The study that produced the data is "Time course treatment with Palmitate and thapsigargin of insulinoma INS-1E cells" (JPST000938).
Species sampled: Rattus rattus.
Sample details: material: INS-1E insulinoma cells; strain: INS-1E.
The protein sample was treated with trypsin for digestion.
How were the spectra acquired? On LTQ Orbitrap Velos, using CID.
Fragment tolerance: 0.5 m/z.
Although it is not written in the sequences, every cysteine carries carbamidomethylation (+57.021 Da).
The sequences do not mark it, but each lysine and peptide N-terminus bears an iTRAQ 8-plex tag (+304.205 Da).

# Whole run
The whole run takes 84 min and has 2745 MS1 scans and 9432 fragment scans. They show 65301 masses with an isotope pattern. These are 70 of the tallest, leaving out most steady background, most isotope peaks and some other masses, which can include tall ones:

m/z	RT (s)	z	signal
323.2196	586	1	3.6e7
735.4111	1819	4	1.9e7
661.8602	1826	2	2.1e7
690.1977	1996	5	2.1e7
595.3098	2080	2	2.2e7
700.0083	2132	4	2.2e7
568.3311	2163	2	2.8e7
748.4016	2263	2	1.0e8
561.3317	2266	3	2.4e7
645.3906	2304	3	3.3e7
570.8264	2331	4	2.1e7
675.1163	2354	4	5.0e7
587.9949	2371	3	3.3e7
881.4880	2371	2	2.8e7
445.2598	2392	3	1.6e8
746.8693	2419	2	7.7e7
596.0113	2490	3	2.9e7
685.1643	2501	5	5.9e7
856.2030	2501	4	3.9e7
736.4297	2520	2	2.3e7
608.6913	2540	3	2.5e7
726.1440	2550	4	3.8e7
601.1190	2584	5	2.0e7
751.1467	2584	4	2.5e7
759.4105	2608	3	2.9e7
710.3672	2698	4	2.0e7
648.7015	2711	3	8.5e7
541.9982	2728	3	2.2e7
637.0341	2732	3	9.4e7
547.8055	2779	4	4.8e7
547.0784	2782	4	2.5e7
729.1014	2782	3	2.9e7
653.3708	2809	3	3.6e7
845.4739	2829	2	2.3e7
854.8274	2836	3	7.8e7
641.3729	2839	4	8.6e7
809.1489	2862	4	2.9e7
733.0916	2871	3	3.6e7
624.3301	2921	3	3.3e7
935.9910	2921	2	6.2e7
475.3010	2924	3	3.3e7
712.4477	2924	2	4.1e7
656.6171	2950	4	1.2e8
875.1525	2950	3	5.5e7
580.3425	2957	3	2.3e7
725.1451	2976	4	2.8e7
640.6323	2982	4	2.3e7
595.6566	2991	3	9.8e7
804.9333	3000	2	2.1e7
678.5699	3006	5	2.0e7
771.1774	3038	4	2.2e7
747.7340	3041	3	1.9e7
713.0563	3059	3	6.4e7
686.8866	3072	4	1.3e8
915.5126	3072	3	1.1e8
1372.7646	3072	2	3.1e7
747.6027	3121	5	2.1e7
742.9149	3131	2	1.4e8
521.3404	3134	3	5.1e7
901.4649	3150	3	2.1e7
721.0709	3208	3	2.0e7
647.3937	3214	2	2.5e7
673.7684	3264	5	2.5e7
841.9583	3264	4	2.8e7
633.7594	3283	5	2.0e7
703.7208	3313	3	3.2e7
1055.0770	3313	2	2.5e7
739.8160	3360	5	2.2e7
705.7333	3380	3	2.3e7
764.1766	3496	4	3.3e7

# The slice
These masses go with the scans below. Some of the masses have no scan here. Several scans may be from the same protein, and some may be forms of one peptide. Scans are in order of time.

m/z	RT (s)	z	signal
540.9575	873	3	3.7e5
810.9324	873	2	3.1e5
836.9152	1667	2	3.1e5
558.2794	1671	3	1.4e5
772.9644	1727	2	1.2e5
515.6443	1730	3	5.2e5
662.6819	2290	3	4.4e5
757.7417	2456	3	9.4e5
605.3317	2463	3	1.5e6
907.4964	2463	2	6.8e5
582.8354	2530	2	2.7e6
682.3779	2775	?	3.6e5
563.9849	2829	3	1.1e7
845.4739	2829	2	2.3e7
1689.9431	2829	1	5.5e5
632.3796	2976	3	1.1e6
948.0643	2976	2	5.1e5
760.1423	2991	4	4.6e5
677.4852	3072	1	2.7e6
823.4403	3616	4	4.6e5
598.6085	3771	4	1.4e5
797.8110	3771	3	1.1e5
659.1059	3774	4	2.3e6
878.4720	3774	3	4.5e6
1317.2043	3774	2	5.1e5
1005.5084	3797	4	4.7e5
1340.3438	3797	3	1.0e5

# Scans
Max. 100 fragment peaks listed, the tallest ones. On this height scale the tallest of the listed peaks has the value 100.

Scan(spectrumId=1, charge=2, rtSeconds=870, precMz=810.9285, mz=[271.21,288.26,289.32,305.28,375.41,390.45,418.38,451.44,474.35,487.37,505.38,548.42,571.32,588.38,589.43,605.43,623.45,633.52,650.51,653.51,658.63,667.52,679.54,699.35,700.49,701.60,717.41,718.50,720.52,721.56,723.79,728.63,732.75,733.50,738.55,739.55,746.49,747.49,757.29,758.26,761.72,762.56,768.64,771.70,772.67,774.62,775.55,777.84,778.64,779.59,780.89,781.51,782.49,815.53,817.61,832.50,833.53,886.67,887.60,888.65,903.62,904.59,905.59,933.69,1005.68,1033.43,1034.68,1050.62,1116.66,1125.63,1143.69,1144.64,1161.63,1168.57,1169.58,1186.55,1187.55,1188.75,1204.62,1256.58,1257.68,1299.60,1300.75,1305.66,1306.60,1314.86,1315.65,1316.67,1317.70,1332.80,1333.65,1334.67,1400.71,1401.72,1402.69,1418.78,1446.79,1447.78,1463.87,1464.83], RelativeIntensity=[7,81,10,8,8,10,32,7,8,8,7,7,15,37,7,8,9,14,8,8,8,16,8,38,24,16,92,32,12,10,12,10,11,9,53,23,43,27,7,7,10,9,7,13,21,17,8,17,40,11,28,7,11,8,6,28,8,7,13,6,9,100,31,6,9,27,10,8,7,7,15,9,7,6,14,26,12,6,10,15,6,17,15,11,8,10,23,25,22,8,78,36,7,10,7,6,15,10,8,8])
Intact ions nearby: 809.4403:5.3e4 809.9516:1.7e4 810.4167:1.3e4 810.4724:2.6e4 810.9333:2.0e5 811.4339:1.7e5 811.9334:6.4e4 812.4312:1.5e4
Best hit: ISQRDENGELR
Estimated probability: 0.99
Source protein: Protein phosphatase 1G (Ppm1g, F1LNI5, Rattus norvegicus)
Matched peaks: y2 (288.26), y4 (474.35), y5 (588.38), y6 (717.41), y7 (832.50), y9 (1116.66), b1 (418.38), b2 (505.38), b3 (633.52), b5 (904.59), b8 (1204.62), b9 (1333.65), b9++ (667.52), b10 (1446.79), y2-NH3 (271.21), y5-NH3 (571.32), y7-NH3 (815.53), b2-H2O (487.37), b5-H2O (886.67), b5-NH3 (887.60), b9-H2O (1315.65), b9-NH3 (1316.67), a1 (390.45), a3 (605.43), a10 (1418.78), y5 iso1 (589.43), y6 iso1 (718.50), y7 iso1 (833.53), b5-NH3 iso1 (888.65), b5 iso1 (905.59), b9-NH3 iso1 (1317.70), b9 iso1 (1334.67), b10 iso1 (1447.78)

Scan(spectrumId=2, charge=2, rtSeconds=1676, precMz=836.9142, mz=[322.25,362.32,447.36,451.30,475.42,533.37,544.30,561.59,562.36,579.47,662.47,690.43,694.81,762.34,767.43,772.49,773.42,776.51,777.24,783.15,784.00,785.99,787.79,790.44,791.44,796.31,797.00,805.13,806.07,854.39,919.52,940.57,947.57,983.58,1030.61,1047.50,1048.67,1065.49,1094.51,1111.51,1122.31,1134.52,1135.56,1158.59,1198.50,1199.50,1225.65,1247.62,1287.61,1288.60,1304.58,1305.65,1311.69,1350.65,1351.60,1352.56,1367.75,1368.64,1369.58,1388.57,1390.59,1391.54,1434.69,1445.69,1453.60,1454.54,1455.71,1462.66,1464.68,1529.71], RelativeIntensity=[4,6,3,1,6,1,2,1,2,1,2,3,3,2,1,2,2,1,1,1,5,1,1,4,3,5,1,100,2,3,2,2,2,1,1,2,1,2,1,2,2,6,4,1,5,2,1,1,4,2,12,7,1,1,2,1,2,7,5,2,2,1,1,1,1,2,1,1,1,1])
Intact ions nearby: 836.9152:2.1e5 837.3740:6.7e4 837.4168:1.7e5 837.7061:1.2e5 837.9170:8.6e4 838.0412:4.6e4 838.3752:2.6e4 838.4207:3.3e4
Best hit: GISQEQM(+15.99)QEFR
Estimated probability: 0.90
Source protein: Alpha-actinin-4 (Actn4, Q9QXQ0, Rattus norvegicus)
Matched peaks: y2 (322.25), y6 (854.39), y9 (1198.50), b1 (362.32), b2 (475.42), b4 (690.43), b6 (947.57), b9 (1351.60), a2 (447.36), a4 (662.47), y9 iso1 (1199.50), b9 iso1 (1352.56)

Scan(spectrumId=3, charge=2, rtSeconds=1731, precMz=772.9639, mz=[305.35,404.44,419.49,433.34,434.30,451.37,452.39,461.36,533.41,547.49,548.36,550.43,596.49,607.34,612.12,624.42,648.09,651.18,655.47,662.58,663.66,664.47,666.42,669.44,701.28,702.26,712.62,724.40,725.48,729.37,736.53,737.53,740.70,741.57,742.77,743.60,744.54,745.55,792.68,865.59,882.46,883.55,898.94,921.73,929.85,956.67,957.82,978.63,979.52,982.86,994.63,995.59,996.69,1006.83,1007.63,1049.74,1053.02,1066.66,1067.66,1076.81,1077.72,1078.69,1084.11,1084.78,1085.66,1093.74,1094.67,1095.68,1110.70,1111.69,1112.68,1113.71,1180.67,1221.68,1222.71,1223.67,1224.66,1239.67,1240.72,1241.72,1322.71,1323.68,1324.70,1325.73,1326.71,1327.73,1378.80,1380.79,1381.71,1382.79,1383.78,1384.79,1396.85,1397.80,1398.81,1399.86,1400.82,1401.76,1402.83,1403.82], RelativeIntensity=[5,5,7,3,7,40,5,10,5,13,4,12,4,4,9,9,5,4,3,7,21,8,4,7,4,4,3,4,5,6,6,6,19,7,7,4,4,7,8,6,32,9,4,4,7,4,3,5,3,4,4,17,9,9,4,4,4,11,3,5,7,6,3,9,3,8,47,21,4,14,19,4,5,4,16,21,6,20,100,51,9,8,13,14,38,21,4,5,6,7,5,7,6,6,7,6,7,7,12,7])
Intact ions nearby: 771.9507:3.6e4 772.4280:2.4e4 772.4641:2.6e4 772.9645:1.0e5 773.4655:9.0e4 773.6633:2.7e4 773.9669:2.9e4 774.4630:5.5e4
Best hit: RYEEIVK
Estimated probability: 0.99
Source protein: Elongation factor 1-alpha 1 (Eef1a1, P62630, Rattus norvegicus)
Matched peaks: y1 (451.37), y2 (550.43), y3 (663.66), y4 (792.68), y6 (1084.78), b1 (461.36), b2 (624.42), b4 (882.46), b5 (995.59), b6 (1094.67), y1-NH3 (434.30), y2-NH3 (533.41), b2-NH3 (607.34), b3-NH3 (736.53), b5-NH3 (978.63), b6-NH3 (1077.72), a2 (596.49), a3 (725.48), y6-H2O or a6 (1066.66), y1 iso1 (452.39), y3 iso1 (664.47), b4 iso1 (883.55), b5-NH3 iso1 (979.52), b5 iso1 (996.69), b6-NH3 iso1 (1078.69), y6 iso1 (1085.66), b6 iso1 (1095.68)

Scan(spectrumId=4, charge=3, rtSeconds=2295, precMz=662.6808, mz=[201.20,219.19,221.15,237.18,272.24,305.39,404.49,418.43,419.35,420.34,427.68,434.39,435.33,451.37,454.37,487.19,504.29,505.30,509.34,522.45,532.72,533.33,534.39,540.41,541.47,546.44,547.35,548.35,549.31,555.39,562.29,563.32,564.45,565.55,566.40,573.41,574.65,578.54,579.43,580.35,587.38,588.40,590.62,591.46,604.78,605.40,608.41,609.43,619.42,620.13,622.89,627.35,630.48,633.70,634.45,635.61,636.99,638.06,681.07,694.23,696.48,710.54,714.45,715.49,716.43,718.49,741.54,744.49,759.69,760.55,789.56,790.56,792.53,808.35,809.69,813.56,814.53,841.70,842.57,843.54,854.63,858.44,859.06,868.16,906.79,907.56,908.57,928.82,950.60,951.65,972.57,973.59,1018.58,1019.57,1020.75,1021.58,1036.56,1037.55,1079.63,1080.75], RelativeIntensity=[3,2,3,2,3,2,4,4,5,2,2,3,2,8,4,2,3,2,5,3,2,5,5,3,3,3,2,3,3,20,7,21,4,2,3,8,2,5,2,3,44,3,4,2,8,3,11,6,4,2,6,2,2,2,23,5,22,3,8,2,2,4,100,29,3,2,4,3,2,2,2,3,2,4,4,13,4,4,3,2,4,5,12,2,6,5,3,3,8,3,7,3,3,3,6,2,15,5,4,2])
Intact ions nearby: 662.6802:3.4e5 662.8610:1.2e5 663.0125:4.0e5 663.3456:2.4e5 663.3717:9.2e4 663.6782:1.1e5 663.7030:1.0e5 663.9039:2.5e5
Best hit: NM(+15.99)QNVEHVPLTLDR
Estimated probability: 0.99
Source protein: Proteasome subunit beta type-1 (Psmb1, P18421, Rattus norvegicus)
Matched peaks: y4 (504.29), y6 (714.45), y7 (813.56), y8 (950.60), y9 (1079.63), b1 (419.35), b2 (566.40), b4 (808.35), b6 (1036.56), b7++ (587.38), b8++ (636.99), y6 iso1 (715.49), y7 iso1 (814.53), y8 iso1 (951.65), b6 iso1 (1037.55), y9 iso1 (1080.75)

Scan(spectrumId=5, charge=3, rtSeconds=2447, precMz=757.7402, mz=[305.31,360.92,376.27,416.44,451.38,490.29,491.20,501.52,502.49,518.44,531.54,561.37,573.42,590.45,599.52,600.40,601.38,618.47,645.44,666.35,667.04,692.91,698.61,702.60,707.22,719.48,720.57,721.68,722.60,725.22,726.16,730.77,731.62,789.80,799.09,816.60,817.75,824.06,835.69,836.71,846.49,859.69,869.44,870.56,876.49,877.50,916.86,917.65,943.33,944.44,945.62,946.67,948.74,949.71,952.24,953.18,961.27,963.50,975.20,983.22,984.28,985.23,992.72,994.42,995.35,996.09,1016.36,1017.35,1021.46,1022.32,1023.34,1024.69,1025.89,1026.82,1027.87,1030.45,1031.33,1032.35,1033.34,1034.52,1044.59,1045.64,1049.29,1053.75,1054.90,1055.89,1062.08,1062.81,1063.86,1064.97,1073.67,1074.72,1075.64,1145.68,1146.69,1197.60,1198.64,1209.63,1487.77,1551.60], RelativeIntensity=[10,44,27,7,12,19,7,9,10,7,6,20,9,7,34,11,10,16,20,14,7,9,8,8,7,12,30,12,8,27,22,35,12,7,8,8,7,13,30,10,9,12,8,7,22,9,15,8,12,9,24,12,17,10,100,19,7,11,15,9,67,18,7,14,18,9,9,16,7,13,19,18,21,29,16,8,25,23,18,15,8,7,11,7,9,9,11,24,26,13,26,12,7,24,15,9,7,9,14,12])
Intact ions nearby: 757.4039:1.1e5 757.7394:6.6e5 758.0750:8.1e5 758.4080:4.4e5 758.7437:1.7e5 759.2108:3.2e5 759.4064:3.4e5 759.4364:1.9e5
Best hit: ANAGEESVM(+15.99)NLDKLR
Estimated probability: 0.99
Source protein: Succinate dehydrogenase [ubiquinone] flavoprotein subunit, mitochondrial (Sdha, Q920L2, Rattus norvegicus)
Matched peaks: y3 (720.57), y3++ (360.92), y4 (835.69), y6 (1062.81), y9++ (698.61), b1 (376.27), b2 (490.29), b3 (561.37), b4 (618.47), b6 (876.49), b7 (963.50), b9 (1209.63), b13++ (992.72), b14++ (1049.29), b8-H2O (1044.59), a4 (590.45), y5 or y14++ (948.74), b2 iso1 (491.20), y3 iso1 (721.68), y4 iso1 (836.71), b6 iso1 (877.50)

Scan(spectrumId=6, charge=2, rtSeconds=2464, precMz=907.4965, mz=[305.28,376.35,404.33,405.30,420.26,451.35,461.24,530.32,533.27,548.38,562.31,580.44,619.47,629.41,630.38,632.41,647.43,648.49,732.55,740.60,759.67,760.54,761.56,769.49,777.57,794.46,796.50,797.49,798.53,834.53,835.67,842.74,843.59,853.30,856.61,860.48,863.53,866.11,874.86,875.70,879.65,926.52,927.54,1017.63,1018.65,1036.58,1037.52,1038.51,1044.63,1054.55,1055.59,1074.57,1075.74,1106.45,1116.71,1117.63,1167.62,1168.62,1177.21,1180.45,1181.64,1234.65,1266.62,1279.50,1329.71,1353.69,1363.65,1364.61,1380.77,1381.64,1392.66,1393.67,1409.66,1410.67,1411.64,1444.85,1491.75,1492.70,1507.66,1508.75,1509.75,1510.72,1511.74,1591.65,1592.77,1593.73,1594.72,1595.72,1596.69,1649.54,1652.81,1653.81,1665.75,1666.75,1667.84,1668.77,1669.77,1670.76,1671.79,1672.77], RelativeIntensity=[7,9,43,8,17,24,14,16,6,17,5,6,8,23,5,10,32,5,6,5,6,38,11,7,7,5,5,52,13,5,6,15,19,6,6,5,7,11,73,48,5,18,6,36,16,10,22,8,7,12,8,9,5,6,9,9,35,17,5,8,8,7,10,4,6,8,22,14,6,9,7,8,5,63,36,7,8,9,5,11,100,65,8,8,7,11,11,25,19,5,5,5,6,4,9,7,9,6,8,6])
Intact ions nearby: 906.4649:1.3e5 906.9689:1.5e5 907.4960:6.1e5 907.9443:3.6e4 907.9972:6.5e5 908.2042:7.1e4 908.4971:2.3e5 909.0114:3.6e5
Best hit: VGSVLQEGCEK
Estimated probability: 0.99
Source protein: Succinate dehydrogenase [ubiquinone] flavoprotein subunit, mitochondrial (Sdha, Q920L2, Rattus norvegicus)
Matched peaks: y1 (451.35), y2 (580.44), y4 (797.49), y5 (926.52), y6 (1054.55), y7 (1167.62), y8 (1266.62), y9 (1353.69), y10 (1410.67), b1 (404.33), b2 (461.24), b3 (548.38), b4 (647.43), b5 (760.54), b7 (1017.63), b8 (1074.57), b9 (1234.65), b10 (1363.65), y2-H2O (562.31), y6-H2O (1036.58), y6-NH3 (1037.52), y10-H2O (1392.66), y10-NH3 (1393.67), b3-H2O (530.32), b4-H2O (629.41), a1 (376.35), a4 (619.47), a5 (732.55), b1 iso1 (405.30), b4 iso1 (648.49), b5 iso1 (761.56), y4 iso1 (798.53), y5 iso1 (927.54), b7 iso1 (1018.65), y6-NH3 iso1 (1038.51), y6 iso1 (1055.59), b8 iso1 (1075.74), y7 iso1 (1168.62), b10 iso1 (1364.61), y10 iso1 (1411.64)

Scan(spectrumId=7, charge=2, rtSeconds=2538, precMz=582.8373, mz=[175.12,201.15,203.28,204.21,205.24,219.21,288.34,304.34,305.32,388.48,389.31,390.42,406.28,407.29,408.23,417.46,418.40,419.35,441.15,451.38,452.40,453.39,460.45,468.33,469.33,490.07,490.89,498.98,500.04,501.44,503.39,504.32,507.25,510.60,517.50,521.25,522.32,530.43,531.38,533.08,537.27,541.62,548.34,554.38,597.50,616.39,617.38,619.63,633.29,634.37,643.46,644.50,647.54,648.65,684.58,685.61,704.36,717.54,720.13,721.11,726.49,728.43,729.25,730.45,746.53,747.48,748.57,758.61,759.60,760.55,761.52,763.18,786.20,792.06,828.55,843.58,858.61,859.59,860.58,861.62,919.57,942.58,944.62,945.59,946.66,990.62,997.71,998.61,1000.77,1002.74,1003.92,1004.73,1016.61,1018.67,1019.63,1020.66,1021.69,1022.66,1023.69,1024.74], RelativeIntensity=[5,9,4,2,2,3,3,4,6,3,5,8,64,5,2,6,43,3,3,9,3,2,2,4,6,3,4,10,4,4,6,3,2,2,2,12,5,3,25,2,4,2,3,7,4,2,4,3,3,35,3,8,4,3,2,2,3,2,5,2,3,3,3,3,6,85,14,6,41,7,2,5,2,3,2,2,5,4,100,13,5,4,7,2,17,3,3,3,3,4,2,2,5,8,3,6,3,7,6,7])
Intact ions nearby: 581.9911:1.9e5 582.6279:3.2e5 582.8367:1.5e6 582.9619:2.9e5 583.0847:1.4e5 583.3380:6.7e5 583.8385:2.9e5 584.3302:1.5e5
Best hit: LILDCAR
Estimated probability: 0.95
Source protein: Transketolase (Tkt, P50137, Rattus norvegicus)
Matched peaks: y1 (175.12), y3 (406.28), y4 (521.25), y5 (634.37), y6 (747.48), b1 (418.40), b2 (531.38), b3 (644.50), b4 (759.60), b5 (919.57), b6 (990.62), y5-H2O (616.39), y5-NH3 (617.38), a1 (390.42), y3 iso1 (407.29), b1 iso1 (419.35), y4 iso1 (522.32), y6 iso1 (748.57), b4 iso1 (760.55)

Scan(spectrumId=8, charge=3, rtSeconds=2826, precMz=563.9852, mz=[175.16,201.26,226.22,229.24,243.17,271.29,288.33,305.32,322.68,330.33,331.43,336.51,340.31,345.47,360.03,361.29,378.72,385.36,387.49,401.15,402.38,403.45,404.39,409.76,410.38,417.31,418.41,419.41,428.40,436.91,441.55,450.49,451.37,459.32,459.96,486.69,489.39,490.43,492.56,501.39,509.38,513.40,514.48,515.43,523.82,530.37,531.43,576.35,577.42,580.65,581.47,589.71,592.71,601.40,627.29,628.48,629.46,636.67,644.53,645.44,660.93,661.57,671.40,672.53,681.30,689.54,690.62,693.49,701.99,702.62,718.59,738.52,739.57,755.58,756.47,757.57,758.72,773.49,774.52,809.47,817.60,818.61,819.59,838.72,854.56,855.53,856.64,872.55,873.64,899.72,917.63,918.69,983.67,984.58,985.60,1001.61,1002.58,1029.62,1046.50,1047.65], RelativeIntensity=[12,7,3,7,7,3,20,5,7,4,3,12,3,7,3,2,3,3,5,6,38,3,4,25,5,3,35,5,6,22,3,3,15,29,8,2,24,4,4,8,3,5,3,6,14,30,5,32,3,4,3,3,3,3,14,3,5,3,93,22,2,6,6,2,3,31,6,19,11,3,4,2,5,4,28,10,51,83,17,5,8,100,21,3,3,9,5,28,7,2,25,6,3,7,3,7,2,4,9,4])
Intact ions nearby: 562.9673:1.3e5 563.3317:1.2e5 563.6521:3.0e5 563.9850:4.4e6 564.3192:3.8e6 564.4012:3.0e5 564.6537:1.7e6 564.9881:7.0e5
Best hit: IASLEVENQNLR
Estimated probability: 0.99
Source protein: Elongation factor 1-delta (Eef1d, Q68FR9, Rattus norvegicus)
Matched peaks: y1 (175.16), y2 (288.33), y3 (402.38), y4 (530.37), y5 (644.53), y6 (773.49), y7 (872.55), y7++ (436.91), y8 (1001.61), y8++ (501.39), y10++ (601.40), b1 (418.41), b2 (489.39), b3 (576.35), b4 (689.54), b5 (818.61), b6 (917.63), b6++ (459.32), b7++ (523.82), b10++ (701.99), b11++ (758.72), y2-NH3 (271.29), y4-NH3 (513.40), y6-NH3 (756.47), y7-NH3 (855.53), y3 iso1 (403.45), b1 iso1 (419.41), b2 iso1 (490.43), y4 iso1 (531.43), b3 iso1 (577.42), y5 iso1 (645.44), b4 iso1 (690.62), y6-NH3 iso1 (757.57), y6 iso1 (774.52), b5 iso1 (819.59), y7-NH3 iso1 (856.64), y7 iso1 (873.64), b6 iso1 (918.69), y8 iso1 (1002.58)

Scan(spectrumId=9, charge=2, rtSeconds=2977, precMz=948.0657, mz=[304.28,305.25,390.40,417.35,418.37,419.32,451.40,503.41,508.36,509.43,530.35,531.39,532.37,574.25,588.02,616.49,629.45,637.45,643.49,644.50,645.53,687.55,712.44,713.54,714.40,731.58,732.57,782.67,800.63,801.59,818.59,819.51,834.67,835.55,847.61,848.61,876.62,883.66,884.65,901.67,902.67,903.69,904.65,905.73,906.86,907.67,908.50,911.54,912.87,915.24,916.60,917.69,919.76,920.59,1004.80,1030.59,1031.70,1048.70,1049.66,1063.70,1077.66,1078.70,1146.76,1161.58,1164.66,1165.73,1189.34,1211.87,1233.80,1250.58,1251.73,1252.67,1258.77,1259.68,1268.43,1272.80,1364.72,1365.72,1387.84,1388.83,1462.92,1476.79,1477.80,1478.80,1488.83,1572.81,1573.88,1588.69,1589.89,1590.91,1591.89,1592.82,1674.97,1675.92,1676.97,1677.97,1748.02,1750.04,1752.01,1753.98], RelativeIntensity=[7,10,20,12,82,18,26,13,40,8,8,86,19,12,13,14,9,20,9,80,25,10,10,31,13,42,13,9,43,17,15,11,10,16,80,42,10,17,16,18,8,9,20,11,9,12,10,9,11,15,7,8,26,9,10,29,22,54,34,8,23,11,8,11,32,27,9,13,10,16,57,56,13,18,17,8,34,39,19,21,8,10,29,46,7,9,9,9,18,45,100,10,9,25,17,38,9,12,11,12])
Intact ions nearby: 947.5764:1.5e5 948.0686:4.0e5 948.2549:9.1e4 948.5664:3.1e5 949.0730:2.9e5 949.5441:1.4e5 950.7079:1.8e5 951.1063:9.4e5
Best hit: LLLSSETPIEGK
Estimated probability: 0.95
Source protein: Adipocyte plasma membrane-associated protein (Apmap, Q7TP48, Rattus norvegicus)
Matched peaks: y1 (451.40), y2 (508.36), y3 (637.45), y5 (847.61), y7 (1077.66), y8 (1164.66), y9 (1251.73), y10 (1364.72), y11 (1477.80), b1 (418.37), b2 (531.39), b3 (644.50), b4 (731.58), b5 (818.59), b7 (1048.70), b9 (1258.77), b10 (1387.84), y8-H2O (1146.76), b4-H2O (713.54), b5-H2O (800.63), b7-H2O (1030.59), a1 (390.40), a2 (503.41), a3 (616.49), b1 iso1 (419.32), y2 iso1 (509.43), b2 iso1 (532.37), b3 iso1 (645.53), b4-H2O iso1 (714.40), b4 iso1 (732.57), b5-H2O iso1 (801.59), y5 iso1 (848.61), b7-H2O iso1 (1031.70), b7 iso1 (1049.66), y7 iso1 (1078.70), y8 iso1 (1165.73), y9 iso1 (1252.67)

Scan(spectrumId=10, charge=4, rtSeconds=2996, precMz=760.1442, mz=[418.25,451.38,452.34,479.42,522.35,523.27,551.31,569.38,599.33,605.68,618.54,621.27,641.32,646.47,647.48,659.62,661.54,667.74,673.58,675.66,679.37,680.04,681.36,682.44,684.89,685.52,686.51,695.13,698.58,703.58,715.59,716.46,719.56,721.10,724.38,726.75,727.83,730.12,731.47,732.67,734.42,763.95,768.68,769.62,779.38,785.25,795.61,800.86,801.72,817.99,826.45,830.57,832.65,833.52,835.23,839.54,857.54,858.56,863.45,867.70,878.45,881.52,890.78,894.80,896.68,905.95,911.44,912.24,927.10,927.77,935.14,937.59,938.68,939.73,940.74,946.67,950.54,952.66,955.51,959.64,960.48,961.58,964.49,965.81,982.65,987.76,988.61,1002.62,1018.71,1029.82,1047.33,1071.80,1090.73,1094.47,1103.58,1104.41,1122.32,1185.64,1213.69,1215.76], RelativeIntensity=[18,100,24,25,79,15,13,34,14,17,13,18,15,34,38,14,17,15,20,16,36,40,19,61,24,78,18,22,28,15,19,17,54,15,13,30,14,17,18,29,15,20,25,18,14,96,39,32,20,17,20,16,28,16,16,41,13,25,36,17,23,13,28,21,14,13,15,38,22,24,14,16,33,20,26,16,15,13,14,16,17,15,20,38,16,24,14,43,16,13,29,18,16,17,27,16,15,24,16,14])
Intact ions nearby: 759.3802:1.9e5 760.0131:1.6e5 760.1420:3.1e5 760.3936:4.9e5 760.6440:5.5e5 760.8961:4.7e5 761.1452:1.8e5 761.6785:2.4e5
Best hit: TYILTCEHDVLRDDGIM(+15.99)YAK
Estimated probability: 0.99
Source protein: Neutral cholesterol ester hydrolase 1 (Nceh1, B2GV54, Rattus norvegicus)
Matched peaks: y1 (451.38), y2 (522.35), y3 (685.52), y6 (1002.62), y11++ (800.86), y12++ (858.56), y13++ (927.10), y15++ (1071.80), y16++ (1122.32), b2 (569.38), b3 (682.44), b4 (795.61), b5 (896.68), b7 (1185.64), b9++ (719.56), b14++ (1018.71), b14+++ (679.37), b15++ (1047.33), b16++ (1103.58), b17+++ (785.25), b18+++ (839.54), b19+++ (863.45), y1 iso1 (452.34), y2 iso1 (523.27), y3 iso1 (686.51)

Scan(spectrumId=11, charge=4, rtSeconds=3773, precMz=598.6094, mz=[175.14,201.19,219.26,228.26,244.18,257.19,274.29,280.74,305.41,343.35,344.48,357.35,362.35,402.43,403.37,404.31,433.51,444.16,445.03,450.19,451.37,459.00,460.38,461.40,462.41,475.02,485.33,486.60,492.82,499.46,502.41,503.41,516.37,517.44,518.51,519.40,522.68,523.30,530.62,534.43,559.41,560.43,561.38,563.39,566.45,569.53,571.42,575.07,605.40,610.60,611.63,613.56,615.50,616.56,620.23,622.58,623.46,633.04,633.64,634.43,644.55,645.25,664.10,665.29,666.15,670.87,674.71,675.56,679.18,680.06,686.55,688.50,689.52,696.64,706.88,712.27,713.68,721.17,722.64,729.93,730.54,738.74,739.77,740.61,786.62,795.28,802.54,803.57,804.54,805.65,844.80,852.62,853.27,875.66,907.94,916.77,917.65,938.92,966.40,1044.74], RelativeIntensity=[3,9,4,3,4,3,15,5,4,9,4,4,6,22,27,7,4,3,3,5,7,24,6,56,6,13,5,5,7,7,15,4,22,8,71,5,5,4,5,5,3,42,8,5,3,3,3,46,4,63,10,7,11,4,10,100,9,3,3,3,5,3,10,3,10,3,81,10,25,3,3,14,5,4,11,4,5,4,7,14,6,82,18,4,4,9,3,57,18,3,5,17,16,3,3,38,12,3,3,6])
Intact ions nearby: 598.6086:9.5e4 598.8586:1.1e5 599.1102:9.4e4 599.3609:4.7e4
Best hit: GVVQDLQQAISKLEVR
Estimated probability: 0.99
Source protein: Elongation factor 1-delta (Eef1d, Q68FR9, Rattus norvegicus)
Matched peaks: y1 (175.14), y2 (274.29), y3 (403.37), y4 (516.37), y5++ (475.02), y6++ (518.51), y7++ (575.07), y8++ (610.60), y9++ (674.71), y10++ (738.74), y11++ (795.28), y12++ (852.62), y13++ (916.77), b1 (362.35), b2 (461.40), b3 (560.43), b4 (688.50), b5 (803.57), b5++ (402.43), b6++ (459.00), b7 (1044.74), b9++ (622.58), b10++ (679.18), y3 iso1 (404.31), b2 iso1 (462.41), y4 iso1 (517.44), b3 iso1 (561.38), b4 iso1 (689.52), b5 iso1 (804.54)

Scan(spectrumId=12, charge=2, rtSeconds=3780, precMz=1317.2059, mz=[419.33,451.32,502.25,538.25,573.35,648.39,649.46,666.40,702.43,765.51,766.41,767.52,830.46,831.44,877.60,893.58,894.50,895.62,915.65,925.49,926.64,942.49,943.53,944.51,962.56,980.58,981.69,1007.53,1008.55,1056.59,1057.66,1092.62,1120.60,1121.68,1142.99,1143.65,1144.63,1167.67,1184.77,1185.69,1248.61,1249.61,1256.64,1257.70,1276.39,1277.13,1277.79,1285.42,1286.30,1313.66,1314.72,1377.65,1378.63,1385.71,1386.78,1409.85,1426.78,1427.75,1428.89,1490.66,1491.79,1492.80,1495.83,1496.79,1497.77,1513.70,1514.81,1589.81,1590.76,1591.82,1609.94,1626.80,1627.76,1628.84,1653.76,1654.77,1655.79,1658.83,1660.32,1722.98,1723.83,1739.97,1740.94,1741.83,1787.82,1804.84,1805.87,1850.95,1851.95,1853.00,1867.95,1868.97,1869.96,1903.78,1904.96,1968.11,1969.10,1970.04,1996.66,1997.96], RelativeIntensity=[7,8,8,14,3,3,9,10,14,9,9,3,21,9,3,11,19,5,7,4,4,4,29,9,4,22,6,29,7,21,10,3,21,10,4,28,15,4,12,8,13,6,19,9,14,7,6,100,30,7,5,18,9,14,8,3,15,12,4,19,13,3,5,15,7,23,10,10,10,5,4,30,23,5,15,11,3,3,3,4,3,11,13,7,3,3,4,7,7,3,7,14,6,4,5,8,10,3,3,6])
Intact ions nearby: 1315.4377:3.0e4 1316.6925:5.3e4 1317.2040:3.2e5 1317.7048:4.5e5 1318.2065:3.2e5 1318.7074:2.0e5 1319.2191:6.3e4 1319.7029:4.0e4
Best hit: NM(+15.99)AEQIIQEIYSQVQSK
Estimated probability: 0.99
Source protein: Transketolase (Tkt, P50137, Rattus norvegicus)
Matched peaks: y1 (451.32), y3 (666.40), y4 (765.51), y5 (893.58), y6 (980.58), y7 (1143.65), y8 (1256.64), y9 (1385.71), y10 (1513.70), y11 (1626.80), y12 (1739.97), y13 (1867.95), b1 (419.33), b4 (766.41), b5 (894.50), b6 (1007.53), b7 (1120.60), b8 (1248.61), b9 (1377.65), b10 (1490.66), b11 (1653.76), b12 (1740.94), b13 (1868.97), b14 (1968.11), y3-H2O (648.39), y3-NH3 (649.46), y6-H2O (962.56), y10-H2O (1495.83), y10-NH3 (1496.79), y11-NH3 (1609.94), a7 (1092.62), y2 or a2 (538.25), b4 iso1 (767.52), b5 iso1 (895.62), y6 iso1 (981.69), b6 iso1 (1008.55), b7 iso1 (1121.68), y7 iso1 (1144.63), b8 iso1 (1249.61), y8 iso1 (1257.70), b9 iso1 (1378.63), y9 iso1 (1386.78), b10 iso1 (1491.79), y10-NH3 iso1 (1497.77), y10 iso1 (1514.81), y11 iso1 (1627.76), b11 iso1 (1654.77), b12 iso1 (1741.83), b13 iso1 (1869.96), b14 iso1 (1969.10)

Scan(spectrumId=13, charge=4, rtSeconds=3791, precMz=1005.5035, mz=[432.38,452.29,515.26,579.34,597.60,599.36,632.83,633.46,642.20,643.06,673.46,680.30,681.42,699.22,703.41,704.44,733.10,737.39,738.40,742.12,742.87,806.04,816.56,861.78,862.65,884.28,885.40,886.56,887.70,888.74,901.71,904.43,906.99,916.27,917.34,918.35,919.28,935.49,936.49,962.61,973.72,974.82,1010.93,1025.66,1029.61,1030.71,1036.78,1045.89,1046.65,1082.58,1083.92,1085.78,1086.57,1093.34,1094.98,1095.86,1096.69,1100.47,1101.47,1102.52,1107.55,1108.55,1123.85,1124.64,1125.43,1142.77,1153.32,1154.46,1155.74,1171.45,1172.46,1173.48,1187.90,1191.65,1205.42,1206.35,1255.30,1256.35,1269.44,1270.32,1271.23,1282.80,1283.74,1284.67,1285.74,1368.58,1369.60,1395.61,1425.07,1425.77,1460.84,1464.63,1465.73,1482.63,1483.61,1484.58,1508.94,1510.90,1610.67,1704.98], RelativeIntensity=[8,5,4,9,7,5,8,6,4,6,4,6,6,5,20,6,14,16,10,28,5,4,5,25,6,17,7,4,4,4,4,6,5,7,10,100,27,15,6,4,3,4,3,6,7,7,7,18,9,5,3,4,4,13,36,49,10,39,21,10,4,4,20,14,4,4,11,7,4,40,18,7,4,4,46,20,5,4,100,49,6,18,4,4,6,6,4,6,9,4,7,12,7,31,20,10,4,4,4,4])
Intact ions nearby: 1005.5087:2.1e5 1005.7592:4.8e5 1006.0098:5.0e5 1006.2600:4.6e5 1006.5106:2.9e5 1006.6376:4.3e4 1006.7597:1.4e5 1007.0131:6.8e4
Best hit: FTQAGSEVSALLGRIPSAVGYQPTLATDM(+15.99)GTM(+15.99)QER
Estimated probability: 0.99
Source protein: ATP synthase F(1) complex catalytic subunit beta, mitochondrial (Atp5f1b, P10719, Rattus norvegicus)
Matched peaks: y3 (432.38), y4 (579.34), y5 (680.30), y6 (737.39), y7 (884.28), y9 (1100.47), y10 (1171.45), y11 (1284.67), y13 (1482.63), y13++ (742.12), y14 (1610.67), y20++ (1093.34), b1 (452.29), b3 (681.42), b7 (1025.66), b10 (1282.80), b12 (1508.94), b14++ (861.78), b15++ (918.35), b18++ (1045.89), b19++ (1094.98), b20++ (1123.85), b21++ (1205.42), b22++ (1269.44), b25++ (1425.07), b27++ (1510.90), y13-H2O (1464.63), b14-NH3 (1704.98), y7 iso1 (885.40), y9 iso1 (1101.47), y10 iso1 (1172.46), b10 iso1 (1283.74), y13 iso1 (1483.61)

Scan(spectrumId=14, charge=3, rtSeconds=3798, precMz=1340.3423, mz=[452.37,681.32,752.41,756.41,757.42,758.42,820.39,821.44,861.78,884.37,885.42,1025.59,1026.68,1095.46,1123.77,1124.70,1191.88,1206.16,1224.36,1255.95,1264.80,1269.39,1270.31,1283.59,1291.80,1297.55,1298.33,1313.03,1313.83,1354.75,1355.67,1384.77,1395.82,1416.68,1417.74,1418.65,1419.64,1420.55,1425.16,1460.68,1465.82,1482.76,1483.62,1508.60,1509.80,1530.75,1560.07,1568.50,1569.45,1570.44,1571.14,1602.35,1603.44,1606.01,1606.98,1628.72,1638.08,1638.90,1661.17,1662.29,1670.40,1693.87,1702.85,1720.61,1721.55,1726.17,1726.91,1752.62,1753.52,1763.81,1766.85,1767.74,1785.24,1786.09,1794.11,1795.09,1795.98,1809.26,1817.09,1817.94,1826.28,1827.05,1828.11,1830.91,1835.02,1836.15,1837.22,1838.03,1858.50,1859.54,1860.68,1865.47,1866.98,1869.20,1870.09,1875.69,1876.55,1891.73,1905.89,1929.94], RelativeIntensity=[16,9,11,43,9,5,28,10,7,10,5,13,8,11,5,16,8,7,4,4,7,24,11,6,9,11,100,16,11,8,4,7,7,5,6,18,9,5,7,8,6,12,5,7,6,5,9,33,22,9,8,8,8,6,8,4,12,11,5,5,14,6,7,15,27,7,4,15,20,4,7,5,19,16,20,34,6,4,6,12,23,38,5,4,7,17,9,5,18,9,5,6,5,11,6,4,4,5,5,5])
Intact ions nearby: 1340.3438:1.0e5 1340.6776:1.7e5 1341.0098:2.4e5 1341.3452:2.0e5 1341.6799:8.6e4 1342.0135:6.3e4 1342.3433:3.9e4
Same neutral mass as scan 13, in a different charge state and at about the same time. The peaks in common include that scan's b3, b7, b14++, b19++, b20++, b22++, y7 and y13.
Best hit: FTQAGSEVSALLGRIPSAVGYQPTLATDM(+15.99)GTM(+15.99)QER
Estimated probability: 0.99
Source protein: ATP synthase F(1) complex catalytic subunit beta, mitochondrial (Atp5f1b, P10719, Rattus norvegicus)
Matched peaks: y7 (884.37), y13 (1482.76), y16 (1830.91), y17 (1929.94), y24++ (1313.03), y30++ (1606.01), b1 (452.37), b3 (681.32), b4 (752.41), b7 (1025.59), b8 (1124.70), b11 (1395.82), b14++ (861.78), b15 (1835.02), b19++ (1095.46), b20++ (1123.77), b22++ (1269.39), b28++ (1568.50), b33++ (1858.50), b10-H2O (1264.80), b15-H2O (1817.09), b15-NH3 (1817.94), y7 iso1 (885.42), b7 iso1 (1026.68), y13 iso1 (1483.62)

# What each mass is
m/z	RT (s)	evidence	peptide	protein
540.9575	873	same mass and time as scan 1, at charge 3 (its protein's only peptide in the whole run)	ISQRDENGELR	Ppm1g (rests on one peptide)
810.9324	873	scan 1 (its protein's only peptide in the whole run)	ISQRDENGELR	Ppm1g (rests on one peptide)
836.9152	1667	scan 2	GISQEQM(+15.99)QEFR	Actn4
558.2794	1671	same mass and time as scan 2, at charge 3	GISQEQM(+15.99)QEFR	Actn4
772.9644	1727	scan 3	RYEEIVK	Eef1a1
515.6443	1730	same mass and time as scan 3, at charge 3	RYEEIVK	Eef1a1
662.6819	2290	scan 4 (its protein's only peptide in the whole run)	NM(+15.99)QNVEHVPLTLDR	Psmb1 (rests on one peptide)
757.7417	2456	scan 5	ANAGEESVM(+15.99)NLDKLR	Sdha
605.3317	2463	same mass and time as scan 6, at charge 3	VGSVLQEGCEK	Sdha
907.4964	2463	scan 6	VGSVLQEGCEK	Sdha
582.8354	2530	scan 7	LILDCAR	Tkt
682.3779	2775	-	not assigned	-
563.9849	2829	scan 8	IASLEVENQNLR	Eef1d
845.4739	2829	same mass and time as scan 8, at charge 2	IASLEVENQNLR	Eef1d
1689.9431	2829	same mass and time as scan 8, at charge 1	IASLEVENQNLR	Eef1d
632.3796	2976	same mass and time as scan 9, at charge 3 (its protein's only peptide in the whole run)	LLLSSETPIEGK	Apmap (rests on one peptide)
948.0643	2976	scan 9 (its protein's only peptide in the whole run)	LLLSSETPIEGK	Apmap (rests on one peptide)
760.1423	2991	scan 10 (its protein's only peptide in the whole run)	TYILTCEHDVLRDDGIM(+15.99)YAK	Nceh1 (rests on one peptide)
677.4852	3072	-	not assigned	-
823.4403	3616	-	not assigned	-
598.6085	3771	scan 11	GVVQDLQQAISKLEVR	Eef1d
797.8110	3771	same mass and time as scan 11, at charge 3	GVVQDLQQAISKLEVR	Eef1d
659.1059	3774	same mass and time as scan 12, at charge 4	NM(+15.99)AEQIIQEIYSQVQSK	Tkt
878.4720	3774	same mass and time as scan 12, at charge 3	NM(+15.99)AEQIIQEIYSQVQSK	Tkt
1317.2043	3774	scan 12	NM(+15.99)AEQIIQEIYSQVQSK	Tkt
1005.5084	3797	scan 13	FTQAGSEVSALLGRIPSAVGYQPTLATDM(+15.99)GTM(+15.99)QER	Atp5f1b
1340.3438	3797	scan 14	FTQAGSEVSALLGRIPSAVGYQPTLATDM(+15.99)GTM(+15.99)QER	Atp5f1b

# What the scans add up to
- Scans 5 and 6: 2 peptides of Succinate dehydrogenase [ubiquinone] flavoprotein subunit, mitochondrial (Sdha, Q920L2, Rattus norvegicus). These scans cover residues 478-492 and 520-530 of its 656 residues.
- Scans 7 and 12: 2 peptides of Transketolase (Tkt, P50137, Rattus norvegicus). These scans cover residues 265-281 and 544-550 of its 623 residues.
- Scans 8 and 11: 2 peptides of Elongation factor 1-delta (Eef1d, Q68FR9, Rattus norvegicus). These scans cover residues 84-111 of its 281 residues.